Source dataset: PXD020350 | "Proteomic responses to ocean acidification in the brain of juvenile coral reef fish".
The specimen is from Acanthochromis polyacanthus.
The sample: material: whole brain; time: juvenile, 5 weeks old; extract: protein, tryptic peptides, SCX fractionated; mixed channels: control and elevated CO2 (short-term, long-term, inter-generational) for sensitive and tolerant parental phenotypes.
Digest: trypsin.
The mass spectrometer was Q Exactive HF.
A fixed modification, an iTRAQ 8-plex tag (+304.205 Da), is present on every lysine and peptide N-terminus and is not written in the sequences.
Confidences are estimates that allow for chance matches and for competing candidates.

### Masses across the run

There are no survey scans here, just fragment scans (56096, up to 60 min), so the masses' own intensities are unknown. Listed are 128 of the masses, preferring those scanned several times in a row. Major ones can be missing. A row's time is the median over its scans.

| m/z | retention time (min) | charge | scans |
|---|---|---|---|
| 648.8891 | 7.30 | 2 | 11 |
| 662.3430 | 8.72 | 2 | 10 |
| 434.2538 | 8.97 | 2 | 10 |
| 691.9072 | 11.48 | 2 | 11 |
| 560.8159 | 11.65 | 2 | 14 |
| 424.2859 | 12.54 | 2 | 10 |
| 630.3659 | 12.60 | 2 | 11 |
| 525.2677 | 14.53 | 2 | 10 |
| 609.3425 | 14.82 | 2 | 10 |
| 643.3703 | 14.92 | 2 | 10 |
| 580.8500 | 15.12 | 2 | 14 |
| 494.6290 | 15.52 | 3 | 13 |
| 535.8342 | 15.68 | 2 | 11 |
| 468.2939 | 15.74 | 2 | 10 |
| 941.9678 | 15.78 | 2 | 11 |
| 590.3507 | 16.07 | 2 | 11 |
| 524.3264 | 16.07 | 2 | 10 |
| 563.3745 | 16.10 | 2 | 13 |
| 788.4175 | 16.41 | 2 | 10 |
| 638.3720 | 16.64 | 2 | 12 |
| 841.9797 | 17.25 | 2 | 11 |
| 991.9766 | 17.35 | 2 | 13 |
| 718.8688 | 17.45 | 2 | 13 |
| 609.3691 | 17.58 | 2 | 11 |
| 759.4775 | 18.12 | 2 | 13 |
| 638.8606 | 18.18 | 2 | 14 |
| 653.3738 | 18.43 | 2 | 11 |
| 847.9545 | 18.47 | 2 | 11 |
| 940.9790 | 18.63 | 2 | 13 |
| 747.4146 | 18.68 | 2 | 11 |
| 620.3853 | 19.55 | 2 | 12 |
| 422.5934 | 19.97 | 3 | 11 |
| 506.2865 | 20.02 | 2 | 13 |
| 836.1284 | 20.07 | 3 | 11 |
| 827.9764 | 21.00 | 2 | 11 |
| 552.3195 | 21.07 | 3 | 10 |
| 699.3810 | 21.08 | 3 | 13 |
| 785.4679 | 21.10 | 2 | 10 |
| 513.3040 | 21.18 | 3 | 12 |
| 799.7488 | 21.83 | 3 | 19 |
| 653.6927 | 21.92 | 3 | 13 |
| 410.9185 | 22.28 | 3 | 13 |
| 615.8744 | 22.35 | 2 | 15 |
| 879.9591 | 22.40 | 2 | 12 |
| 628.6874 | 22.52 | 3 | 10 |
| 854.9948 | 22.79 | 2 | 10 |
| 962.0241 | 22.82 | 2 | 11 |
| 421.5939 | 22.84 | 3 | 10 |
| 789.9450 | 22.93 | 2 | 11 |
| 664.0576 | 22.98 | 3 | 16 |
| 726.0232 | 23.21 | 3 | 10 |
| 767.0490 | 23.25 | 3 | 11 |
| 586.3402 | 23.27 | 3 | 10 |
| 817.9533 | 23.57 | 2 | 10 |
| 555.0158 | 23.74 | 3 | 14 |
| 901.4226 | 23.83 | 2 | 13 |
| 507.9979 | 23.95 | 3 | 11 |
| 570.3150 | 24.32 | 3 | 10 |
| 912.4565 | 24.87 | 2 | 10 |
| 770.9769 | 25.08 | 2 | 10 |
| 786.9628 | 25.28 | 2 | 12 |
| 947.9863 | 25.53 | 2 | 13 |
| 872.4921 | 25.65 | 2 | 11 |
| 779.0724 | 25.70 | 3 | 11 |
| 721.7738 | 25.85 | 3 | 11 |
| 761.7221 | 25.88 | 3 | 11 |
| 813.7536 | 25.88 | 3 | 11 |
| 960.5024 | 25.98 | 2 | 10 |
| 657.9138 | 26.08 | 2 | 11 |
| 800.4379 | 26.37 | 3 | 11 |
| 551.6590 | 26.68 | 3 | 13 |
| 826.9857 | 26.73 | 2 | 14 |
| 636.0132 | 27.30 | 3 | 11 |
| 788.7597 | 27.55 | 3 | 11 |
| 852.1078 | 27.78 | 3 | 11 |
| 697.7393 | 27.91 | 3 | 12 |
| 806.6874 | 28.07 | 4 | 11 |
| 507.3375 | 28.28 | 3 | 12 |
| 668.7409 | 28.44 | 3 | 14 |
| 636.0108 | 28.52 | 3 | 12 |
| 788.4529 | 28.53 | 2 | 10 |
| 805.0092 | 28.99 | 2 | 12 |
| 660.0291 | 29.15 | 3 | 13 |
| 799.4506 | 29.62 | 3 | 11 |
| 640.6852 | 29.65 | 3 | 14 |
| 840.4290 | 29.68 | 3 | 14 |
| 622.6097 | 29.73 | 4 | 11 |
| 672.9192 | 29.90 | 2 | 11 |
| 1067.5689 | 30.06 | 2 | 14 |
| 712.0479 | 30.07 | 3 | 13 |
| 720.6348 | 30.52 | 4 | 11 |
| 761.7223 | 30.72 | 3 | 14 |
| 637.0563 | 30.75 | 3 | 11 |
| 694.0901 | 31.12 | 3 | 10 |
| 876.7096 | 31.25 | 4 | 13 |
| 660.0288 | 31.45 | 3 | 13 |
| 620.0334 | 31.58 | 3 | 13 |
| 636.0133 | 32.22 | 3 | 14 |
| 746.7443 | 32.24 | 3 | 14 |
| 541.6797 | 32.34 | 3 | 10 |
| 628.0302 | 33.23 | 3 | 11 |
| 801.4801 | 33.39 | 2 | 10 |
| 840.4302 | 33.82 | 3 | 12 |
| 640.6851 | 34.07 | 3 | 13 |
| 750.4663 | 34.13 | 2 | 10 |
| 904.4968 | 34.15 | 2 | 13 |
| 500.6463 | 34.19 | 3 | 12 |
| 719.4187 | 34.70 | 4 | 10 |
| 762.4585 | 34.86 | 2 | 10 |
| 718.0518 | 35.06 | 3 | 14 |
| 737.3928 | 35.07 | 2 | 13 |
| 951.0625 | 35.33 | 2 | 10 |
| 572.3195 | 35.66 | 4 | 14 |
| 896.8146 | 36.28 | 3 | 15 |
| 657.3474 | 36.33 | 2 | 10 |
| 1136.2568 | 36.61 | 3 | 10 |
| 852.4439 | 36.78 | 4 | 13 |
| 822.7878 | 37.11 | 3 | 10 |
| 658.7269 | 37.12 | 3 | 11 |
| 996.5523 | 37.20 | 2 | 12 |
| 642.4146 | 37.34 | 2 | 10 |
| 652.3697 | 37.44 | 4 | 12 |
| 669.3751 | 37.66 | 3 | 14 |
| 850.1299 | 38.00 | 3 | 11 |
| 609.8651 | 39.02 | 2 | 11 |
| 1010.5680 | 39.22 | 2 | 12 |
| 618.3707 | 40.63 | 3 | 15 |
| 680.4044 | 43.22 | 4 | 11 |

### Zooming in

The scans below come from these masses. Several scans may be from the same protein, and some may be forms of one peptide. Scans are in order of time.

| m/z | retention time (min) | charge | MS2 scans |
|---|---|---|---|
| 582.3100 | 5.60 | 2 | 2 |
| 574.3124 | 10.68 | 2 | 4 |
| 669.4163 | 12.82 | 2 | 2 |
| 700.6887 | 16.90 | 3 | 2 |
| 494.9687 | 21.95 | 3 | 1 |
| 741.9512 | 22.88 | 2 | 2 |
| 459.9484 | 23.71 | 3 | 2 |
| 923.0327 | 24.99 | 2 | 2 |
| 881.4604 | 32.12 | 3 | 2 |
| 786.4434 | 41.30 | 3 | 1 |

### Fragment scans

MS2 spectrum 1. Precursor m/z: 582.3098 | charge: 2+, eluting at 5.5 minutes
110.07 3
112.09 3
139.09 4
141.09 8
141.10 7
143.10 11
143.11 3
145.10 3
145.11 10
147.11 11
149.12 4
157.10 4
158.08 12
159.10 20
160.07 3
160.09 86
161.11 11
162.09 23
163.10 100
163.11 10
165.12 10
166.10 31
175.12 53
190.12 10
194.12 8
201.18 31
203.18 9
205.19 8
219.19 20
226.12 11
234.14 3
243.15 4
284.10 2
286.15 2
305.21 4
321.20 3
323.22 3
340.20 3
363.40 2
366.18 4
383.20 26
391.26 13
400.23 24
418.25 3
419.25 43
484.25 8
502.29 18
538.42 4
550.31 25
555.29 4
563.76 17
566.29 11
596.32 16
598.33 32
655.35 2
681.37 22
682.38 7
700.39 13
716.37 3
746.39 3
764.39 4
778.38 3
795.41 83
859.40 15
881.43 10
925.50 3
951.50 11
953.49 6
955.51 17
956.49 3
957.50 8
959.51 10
ID: NM[+15.9949]PTPQR, highly likely
Explained peaks: 175.12 y1, 400.23 y3, 598.33 y5, 419.25 b1, 566.29 b2, 764.39 b4, 286.15 y2-NH3, 383.20 y3-NH3, 484.25 y4-NH3, 681.37 y6-CH4SO, 502.29 b2-CH4SO, 700.39 b4-CH4SO, 925.50 b6-CH4SO, 391.26 a1, 550.31 precursor-CH4SO²⁺, 112.09 Imm-R-NH3, 305.21 cleaved tag

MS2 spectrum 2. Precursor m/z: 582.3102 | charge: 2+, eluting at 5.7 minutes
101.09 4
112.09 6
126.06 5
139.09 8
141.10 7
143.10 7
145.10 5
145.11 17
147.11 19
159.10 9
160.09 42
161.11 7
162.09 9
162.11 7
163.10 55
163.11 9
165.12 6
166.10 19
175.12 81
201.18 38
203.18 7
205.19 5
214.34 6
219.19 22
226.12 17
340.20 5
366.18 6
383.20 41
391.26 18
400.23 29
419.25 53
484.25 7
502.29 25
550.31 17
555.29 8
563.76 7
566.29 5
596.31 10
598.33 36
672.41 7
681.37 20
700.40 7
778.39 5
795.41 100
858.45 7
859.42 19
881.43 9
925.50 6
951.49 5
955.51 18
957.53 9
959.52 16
Same precursor as scan 1 and at about the same time. Recurring here: scan 1's b1, b2, y1, y3 and y5.
ID: NM[+15.9949]PTPQR, highly likely
Explained peaks: 175.12 y1, 400.23 y3, 598.33 y5, 419.25 b1, 566.29 b2, 383.20 y3-NH3, 484.25 y4-NH3, 681.37 y6-CH4SO, 502.29 b2-CH4SO, 700.40 b4-CH4SO, 925.50 b6-CH4SO, 391.26 a1, 550.31 precursor-CH4SO²⁺, 112.09 Imm-R-NH3

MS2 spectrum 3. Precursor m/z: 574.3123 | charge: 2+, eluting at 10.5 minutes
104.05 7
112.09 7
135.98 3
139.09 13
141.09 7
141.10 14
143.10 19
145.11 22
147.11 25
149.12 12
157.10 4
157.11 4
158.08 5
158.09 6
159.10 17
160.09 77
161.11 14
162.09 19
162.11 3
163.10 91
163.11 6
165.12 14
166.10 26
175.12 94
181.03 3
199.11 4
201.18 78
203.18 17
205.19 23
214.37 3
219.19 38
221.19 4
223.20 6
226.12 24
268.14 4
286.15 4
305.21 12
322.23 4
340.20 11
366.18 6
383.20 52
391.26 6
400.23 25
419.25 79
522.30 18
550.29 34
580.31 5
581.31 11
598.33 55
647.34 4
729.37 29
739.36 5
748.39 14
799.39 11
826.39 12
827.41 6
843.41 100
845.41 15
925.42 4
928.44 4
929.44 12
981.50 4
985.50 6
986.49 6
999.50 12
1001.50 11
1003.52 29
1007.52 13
Relative to scan 1, this peptide measures about 15.99 Da lighter. Shared peaks include scan 1's b1, y1, y3 and y5. Shifted by that mass: that scan's b2 to 550.29, b4 to 748.39.
ID: NMPTPQR, almost certain
Explained peaks: 175.12 y1, 400.23 y3, 598.33 y5, 729.37 y6, 419.25 b1, 550.29 b2, 647.34 b3, 748.39 b4, 157.11 y1-H2O, 158.09 y1-NH3, 286.15 y2-NH3, 383.20 y3-NH3, 580.31 y5-H2O, 581.31 y5-NH3, 391.26 a1, 522.30 a2, 104.05 Imm-M, 112.09 Imm-R-NH3, 305.21 cleaved tag

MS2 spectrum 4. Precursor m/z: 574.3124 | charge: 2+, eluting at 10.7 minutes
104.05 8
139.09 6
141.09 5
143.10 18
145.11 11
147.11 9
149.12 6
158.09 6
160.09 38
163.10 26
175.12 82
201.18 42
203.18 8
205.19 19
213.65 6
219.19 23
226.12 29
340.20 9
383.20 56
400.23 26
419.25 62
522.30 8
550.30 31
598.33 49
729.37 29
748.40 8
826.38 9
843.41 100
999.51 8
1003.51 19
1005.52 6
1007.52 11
Same precursor as scan 3 and at about the same time. Recurring here: scan 3's b1, b2, b4, y1, y3, y5 and y6.
ID: NMPTPQR, highly likely
Explained peaks: 175.12 y1, 400.23 y3, 598.33 y5, 729.37 y6, 419.25 b1, 550.30 b2, 748.40 b4, 158.09 y1-NH3, 383.20 y3-NH3, 522.30 a2, 226.12 internal PQ, 104.05 Imm-M

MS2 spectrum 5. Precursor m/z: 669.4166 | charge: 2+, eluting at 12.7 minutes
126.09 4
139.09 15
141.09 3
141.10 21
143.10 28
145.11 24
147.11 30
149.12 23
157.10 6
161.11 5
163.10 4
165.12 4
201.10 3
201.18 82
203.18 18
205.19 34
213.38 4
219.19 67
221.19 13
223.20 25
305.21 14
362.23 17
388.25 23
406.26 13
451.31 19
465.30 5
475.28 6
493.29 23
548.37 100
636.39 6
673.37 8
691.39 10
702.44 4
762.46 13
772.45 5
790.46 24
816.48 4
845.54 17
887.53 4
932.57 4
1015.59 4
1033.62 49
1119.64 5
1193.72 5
ID: TSPTVPK, almost certain
Explained peaks: 451.31 y1, 548.37 y2, 845.54 y5, 932.57 y6, 406.26 b1, 493.29 b2, 691.39 b4, 790.46 b5, 475.28 b2-H2O, 673.37 b4-H2O, 772.45 b5-H2O, 465.30 a2, 762.46 a5, 305.21 cleaved tag

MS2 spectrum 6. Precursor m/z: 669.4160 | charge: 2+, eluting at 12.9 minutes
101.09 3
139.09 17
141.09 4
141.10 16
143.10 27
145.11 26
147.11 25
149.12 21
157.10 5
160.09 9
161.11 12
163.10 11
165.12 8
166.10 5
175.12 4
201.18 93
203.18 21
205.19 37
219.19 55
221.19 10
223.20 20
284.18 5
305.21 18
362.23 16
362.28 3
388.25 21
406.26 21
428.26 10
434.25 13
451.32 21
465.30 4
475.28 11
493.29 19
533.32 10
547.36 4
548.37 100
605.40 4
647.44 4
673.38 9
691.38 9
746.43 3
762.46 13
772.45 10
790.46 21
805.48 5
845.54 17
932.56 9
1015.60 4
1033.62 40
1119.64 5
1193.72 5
Same precursor as scan 5 and at about the same time. Recurring here: scan 5's b1, b2, b4, b5, y1, y2, y5 and y6.
ID: TSPTVPK, almost certain
Explained peaks: 451.32 y1, 548.37 y2, 647.44 y3, 845.54 y5, 932.56 y6, 406.26 b1, 493.29 b2, 691.38 b4, 790.46 b5, 475.28 b2-H2O, 673.38 b4-H2O, 772.45 b5-H2O, 465.30 a2, 762.46 a5, 305.21 cleaved tag

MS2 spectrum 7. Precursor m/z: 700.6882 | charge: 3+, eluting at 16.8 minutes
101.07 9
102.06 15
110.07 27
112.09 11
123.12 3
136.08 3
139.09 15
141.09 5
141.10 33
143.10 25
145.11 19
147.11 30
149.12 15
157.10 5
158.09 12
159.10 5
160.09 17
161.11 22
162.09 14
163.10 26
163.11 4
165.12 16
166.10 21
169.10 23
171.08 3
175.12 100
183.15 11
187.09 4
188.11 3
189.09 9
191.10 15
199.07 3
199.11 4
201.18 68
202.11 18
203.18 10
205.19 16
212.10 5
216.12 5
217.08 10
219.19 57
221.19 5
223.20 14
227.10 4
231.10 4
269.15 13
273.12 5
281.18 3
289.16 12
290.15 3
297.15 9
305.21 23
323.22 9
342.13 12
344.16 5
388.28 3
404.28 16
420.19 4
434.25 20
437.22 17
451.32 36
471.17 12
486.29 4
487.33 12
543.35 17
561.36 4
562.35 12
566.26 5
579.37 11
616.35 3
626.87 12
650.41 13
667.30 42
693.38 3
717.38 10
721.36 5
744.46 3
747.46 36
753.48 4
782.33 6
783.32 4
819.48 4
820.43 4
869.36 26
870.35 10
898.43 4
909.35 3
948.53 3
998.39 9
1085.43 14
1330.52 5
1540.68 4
ID: VRPIGSTSESDTEFDR, almost certain
Explained peaks: 175.12 y1, 290.15 y2, 437.22 y3, 566.26 y4, 667.30 y5, 782.33 y6, 869.36 y7, 998.39 y8, 1085.43 y9, 1330.52 y12, 1540.68 y14, 404.28 b1, 616.35 b9²⁺, 717.38 b11²⁺, 158.09 y1-NH3, 273.12 y2-NH3, 420.19 y3-NH3, 543.35 b2-NH3, 753.48 b4-NH3, 102.06 Imm-E, 112.09 Imm-R-NH3, 305.21 cleaved tag

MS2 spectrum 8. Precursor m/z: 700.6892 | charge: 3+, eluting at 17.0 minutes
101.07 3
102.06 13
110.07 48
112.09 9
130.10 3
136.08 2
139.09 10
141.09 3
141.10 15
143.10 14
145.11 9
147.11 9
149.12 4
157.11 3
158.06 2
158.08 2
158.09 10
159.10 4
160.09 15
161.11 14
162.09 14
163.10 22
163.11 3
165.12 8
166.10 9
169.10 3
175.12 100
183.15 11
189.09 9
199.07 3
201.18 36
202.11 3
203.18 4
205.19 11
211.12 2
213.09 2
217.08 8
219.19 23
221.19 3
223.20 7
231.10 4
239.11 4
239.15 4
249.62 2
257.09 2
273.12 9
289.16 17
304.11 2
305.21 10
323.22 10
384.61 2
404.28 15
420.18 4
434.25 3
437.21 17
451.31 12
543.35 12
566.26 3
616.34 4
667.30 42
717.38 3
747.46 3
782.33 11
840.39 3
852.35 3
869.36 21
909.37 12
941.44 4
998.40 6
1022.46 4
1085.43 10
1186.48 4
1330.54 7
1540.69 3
Same precursor as scan 7 and at about the same time. The peaks in common include scan 7's y4, y5, y6, y7, y8, y9, y12 and y14.
ID: VRPIGSTSESDTEFDR, almost certain
Explained peaks: 175.12 y1, 437.21 y3, 566.26 y4, 667.30 y5, 782.33 y6, 869.36 y7, 998.40 y8, 1085.43 y9, 1186.48 y10, 1330.54 y12, 1540.69 y14, 404.28 b1, 616.34 b9²⁺, 717.38 b11²⁺, 157.11 y1-H2O, 158.09 y1-NH3, 273.12 y2-NH3, 420.18 y3-NH3, 852.35 y7-NH3, 840.39 y15-NH3²⁺, 543.35 b2-NH3, 304.11 internal SES, 102.06 Imm-E, 112.09 Imm-R-NH3, 305.21 cleaved tag

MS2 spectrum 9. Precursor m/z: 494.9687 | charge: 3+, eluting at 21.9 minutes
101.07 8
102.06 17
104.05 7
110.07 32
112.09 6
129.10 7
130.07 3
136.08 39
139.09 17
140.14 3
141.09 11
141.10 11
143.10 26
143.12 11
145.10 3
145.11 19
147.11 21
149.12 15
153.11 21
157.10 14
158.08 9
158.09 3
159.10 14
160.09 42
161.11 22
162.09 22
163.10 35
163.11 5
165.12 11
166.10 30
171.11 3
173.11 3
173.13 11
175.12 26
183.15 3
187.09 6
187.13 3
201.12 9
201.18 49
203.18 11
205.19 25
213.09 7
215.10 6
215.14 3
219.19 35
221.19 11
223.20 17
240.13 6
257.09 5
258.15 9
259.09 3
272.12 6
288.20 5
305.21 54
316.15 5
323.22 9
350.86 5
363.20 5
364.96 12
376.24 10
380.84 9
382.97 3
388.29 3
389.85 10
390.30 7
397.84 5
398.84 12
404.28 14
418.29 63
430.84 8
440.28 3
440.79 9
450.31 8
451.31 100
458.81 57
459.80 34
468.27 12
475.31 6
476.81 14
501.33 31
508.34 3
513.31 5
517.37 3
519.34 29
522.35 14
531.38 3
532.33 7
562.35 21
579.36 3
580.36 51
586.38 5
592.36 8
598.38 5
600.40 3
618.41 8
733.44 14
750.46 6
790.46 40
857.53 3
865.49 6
ID: LTVDGLEK, almost certain
Explained peaks: 451.31 y1, 580.36 y2, 750.46 y4, 865.49 y5, 418.29 b1, 519.34 b2, 618.41 b3, 733.44 b4, 790.46 b5, 562.35 y2-H2O, 501.33 b2-H2O, 600.40 b3-H2O, 390.30 a1, 272.12 internal VDG, 316.15 internal TVD, 102.06 Imm-E, 305.21 cleaved tag

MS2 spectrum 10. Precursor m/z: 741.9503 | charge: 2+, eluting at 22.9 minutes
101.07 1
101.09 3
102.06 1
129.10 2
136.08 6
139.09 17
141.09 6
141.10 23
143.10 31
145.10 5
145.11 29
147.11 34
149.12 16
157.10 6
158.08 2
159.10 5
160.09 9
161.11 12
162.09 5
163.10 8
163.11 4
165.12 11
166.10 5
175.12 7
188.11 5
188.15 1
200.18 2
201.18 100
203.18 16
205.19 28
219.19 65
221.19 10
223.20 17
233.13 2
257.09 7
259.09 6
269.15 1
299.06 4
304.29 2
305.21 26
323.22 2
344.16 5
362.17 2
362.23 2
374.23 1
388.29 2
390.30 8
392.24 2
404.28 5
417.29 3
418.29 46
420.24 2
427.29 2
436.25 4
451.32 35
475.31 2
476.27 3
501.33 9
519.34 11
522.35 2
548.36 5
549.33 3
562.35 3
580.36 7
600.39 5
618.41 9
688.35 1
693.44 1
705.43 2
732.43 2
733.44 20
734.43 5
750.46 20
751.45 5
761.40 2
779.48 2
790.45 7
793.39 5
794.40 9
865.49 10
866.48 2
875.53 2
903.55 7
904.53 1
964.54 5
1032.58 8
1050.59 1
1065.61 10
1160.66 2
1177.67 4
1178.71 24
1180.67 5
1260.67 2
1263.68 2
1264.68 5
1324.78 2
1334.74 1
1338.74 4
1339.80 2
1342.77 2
Same neutral mass as scan 9, at another charge. Shared peaks include that scan's b1, b2, b3, b4, y1, y2, y4 and y5.
ID: LTVDGLEK, almost certain
Explained peaks: 451.32 y1, 580.36 y2, 693.44 y3, 750.46 y4, 865.49 y5, 1065.61 y7, 418.29 b1, 519.34 b2, 618.41 b3, 733.44 b4, 903.55 b6, 1032.58 b7, 562.35 y2-H2O, 501.33 b2-H2O, 600.39 b3-H2O, 390.30 a1, 102.06 Imm-E, 305.21 cleaved tag

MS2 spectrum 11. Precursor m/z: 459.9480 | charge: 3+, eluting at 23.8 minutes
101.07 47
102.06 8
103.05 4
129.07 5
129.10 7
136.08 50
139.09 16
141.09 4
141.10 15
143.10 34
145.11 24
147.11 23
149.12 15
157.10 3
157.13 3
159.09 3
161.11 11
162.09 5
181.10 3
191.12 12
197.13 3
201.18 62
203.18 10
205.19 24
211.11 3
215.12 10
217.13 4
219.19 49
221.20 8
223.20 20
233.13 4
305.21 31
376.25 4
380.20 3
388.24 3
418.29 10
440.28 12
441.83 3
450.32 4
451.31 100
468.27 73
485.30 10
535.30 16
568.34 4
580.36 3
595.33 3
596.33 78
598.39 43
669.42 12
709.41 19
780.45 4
ID: unassigned

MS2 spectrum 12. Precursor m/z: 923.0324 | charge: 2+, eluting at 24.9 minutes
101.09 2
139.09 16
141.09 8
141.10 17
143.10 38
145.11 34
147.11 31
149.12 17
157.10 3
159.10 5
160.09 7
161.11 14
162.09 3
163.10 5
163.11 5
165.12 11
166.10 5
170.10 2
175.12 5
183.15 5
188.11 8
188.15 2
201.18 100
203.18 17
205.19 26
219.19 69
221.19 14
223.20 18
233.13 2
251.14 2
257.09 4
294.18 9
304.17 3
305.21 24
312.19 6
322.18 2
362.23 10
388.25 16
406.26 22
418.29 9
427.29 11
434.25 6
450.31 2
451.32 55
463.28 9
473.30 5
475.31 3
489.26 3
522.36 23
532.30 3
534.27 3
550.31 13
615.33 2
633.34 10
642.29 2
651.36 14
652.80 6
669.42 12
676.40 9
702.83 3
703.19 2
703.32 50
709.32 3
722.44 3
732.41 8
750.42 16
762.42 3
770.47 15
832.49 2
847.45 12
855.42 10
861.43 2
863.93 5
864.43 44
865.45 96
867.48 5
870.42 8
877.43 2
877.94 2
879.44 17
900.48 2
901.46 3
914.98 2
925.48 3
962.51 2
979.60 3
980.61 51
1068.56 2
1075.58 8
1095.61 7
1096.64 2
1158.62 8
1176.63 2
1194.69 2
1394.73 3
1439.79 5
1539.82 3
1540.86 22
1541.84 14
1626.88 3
ID: TGSTVDPITFAK, almost certain
Explained peaks: 451.32 y1, 522.36 y2, 669.42 y3, 770.47 y4, 980.61 y6, 1194.69 y8, 1439.79 y11, 406.26 b1, 463.28 b2, 550.31 b3, 651.36 b4, 750.42 b5, 865.45 b6, 962.51 b7, 1075.58 b8, 1176.63 b9, 1394.73 b11, 532.30 b3-H2O, 633.34 b4-H2O, 732.41 b5-H2O, 847.45 b6-H2O, 1158.62 b9-H2O, 294.18 internal PIT-H2O, 312.19 internal PIT, 305.21 cleaved tag

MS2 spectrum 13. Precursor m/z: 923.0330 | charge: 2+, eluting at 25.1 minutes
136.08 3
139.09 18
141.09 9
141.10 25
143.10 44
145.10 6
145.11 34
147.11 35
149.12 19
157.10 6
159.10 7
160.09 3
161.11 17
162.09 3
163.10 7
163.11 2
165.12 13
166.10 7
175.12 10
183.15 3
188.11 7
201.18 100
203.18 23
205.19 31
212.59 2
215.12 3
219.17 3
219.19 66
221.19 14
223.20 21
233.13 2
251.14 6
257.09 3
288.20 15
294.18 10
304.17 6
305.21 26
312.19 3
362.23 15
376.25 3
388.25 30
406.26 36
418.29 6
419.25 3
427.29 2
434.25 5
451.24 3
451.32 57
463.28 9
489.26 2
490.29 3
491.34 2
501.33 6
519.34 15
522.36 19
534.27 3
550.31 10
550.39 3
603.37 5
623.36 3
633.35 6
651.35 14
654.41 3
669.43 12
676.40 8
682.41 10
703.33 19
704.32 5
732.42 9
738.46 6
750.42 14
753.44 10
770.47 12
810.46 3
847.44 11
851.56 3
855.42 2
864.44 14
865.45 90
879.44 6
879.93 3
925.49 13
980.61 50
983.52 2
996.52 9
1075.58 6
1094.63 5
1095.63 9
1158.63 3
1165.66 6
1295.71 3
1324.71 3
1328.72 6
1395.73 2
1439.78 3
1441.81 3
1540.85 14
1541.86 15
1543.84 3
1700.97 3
The same precursor as scan 12 and at about the same time. The peaks in common include scan 12's b6, b8, y1, y2, y3, y4, y6 and y11.
ID: TGSTVDPITFAK, almost certain
Explained peaks: 451.32 y1, 522.36 y2, 669.43 y3, 770.47 y4, 980.61 y6, 1095.63 y7, 1439.78 y11, 406.26 b1, 463.28 b2, 550.31 b3, 651.35 b4, 750.42 b5, 865.45 b6, 1075.58 b8, 753.44 y4-NH3, 633.35 b4-H2O, 732.42 b5-H2O, 847.44 b6-H2O, 1158.63 b9-H2O, 623.36 a4, 312.19 internal PIT, 305.21 cleaved tag

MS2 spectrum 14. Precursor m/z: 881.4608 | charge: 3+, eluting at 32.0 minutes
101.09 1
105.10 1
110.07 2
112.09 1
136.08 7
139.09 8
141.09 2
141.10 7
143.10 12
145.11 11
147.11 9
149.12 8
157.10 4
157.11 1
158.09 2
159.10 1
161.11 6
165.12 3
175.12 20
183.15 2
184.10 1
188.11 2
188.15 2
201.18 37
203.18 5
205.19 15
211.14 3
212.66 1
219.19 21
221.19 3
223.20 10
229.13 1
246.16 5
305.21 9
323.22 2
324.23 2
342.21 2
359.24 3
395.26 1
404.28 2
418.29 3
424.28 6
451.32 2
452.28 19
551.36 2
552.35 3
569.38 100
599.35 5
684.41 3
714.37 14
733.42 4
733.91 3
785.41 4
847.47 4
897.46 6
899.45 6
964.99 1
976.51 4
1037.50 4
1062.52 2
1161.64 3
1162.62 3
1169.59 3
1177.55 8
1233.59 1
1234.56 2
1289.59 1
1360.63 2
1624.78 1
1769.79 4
ID: FFDANYDGKEYDPLLAR, almost certain
Explained peaks: 175.12 y1, 246.16 y2, 359.24 y3, 569.38 y5, 684.41 y6, 847.47 y7, 976.51 y8, 733.42 y10²⁺, 964.99 y14²⁺, 452.28 b1, 599.35 b2, 714.37 b3, 785.41 b4, 899.45 b5, 1062.52 b6, 1177.55 b7, 1234.56 b8, 1037.50 b12²⁺, 157.11 y1-H2O, 158.09 y1-NH3, 229.13 y2-NH3, 342.21 y3-NH3, 552.35 y5-NH3, 424.28 a1, 183.15 internal PL-CO, 211.14 internal PL, 324.23 internal PLL, 395.26 internal PLLA, 112.09 Imm-R-NH3, 136.08 Imm-Y, 305.21 cleaved tag

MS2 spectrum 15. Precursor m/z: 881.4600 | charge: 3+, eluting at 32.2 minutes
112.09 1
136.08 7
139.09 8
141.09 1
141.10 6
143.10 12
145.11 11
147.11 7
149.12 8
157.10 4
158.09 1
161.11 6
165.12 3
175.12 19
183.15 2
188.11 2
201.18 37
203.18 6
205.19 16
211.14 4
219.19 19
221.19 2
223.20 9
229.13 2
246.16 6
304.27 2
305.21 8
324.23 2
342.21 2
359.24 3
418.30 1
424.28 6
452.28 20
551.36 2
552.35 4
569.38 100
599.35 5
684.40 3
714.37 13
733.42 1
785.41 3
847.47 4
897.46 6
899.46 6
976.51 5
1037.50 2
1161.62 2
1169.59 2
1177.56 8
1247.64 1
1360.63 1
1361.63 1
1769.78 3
Same precursor as scan 14 and at about the same time. Shared peaks include that scan's y1, y2, y3, y5, y6, y7, y8 and y10²⁺.
ID: FFDANYDGKEYDPLLAR, almost certain
Explained peaks: 175.12 y1, 246.16 y2, 359.24 y3, 569.38 y5, 684.40 y6, 847.47 y7, 976.51 y8, 733.42 y10²⁺, 452.28 b1, 599.35 b2, 714.37 b3, 785.41 b4, 899.46 b5, 1177.56 b7, 1037.50 b12²⁺, 158.09 y1-NH3, 229.13 y2-NH3, 342.21 y3-NH3, 552.35 y5-NH3, 424.28 a1, 183.15 internal PL-CO, 211.14 internal PL, 324.23 internal PLL, 112.09 Imm-R-NH3, 136.08 Imm-Y

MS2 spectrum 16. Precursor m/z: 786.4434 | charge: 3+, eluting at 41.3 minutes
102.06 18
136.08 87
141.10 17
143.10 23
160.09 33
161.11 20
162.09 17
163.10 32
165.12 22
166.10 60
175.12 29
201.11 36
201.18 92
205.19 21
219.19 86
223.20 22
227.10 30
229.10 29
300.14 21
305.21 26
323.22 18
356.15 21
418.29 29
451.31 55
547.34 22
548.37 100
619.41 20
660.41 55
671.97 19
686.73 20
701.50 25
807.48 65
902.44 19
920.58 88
ID: no reliable match

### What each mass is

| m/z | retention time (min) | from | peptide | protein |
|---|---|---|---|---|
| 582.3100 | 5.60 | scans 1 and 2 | NM[+15.9949]PTPQR | Microtubule-associated protein RP/EB family member 3 (A0A3Q1HUN0) |
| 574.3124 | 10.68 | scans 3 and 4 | NMPTPQR | Microtubule-associated protein RP/EB family member 3 (A0A3Q1HUN0) |
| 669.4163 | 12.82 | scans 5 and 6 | TSPTVPK | Microtubule-associated protein RP/EB family member 3 (A0A3Q1HUN0) |
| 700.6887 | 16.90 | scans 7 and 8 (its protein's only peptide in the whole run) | VRPIGSTSESDTEFDR | VASP tetramerisation domain-containing protein (A0A3Q1G432) (rests on one peptide) |
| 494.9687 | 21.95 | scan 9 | LTVDGLEK | Microtubule-associated protein RP/EB family member 3 (A0A3Q1HUN0) |
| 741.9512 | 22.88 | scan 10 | LTVDGLEK | Microtubule-associated protein RP/EB family member 3 (A0A3Q1HUN0) |
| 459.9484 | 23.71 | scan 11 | unassigned | - |
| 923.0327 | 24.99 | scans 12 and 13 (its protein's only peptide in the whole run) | TGSTVDPITFAK | Synaptogyrin (A0A3Q1GV95) (rests on one peptide) |
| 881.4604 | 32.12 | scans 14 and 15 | FFDANYDGKEYDPLLAR | Microtubule-associated protein RP/EB family member 3 (A0A3Q1HUN0) |
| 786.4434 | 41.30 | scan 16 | unassigned | - |

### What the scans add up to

- Scans 1, 2, 3, 4, 5, 6, 9, 10, 14 and 15: 4 peptides of Microtubule-associated protein RP/EB family member 3 (A0A3Q1HUN0). These scans cover residues 114-130, 146-159 and 195-202 of its 262 residues.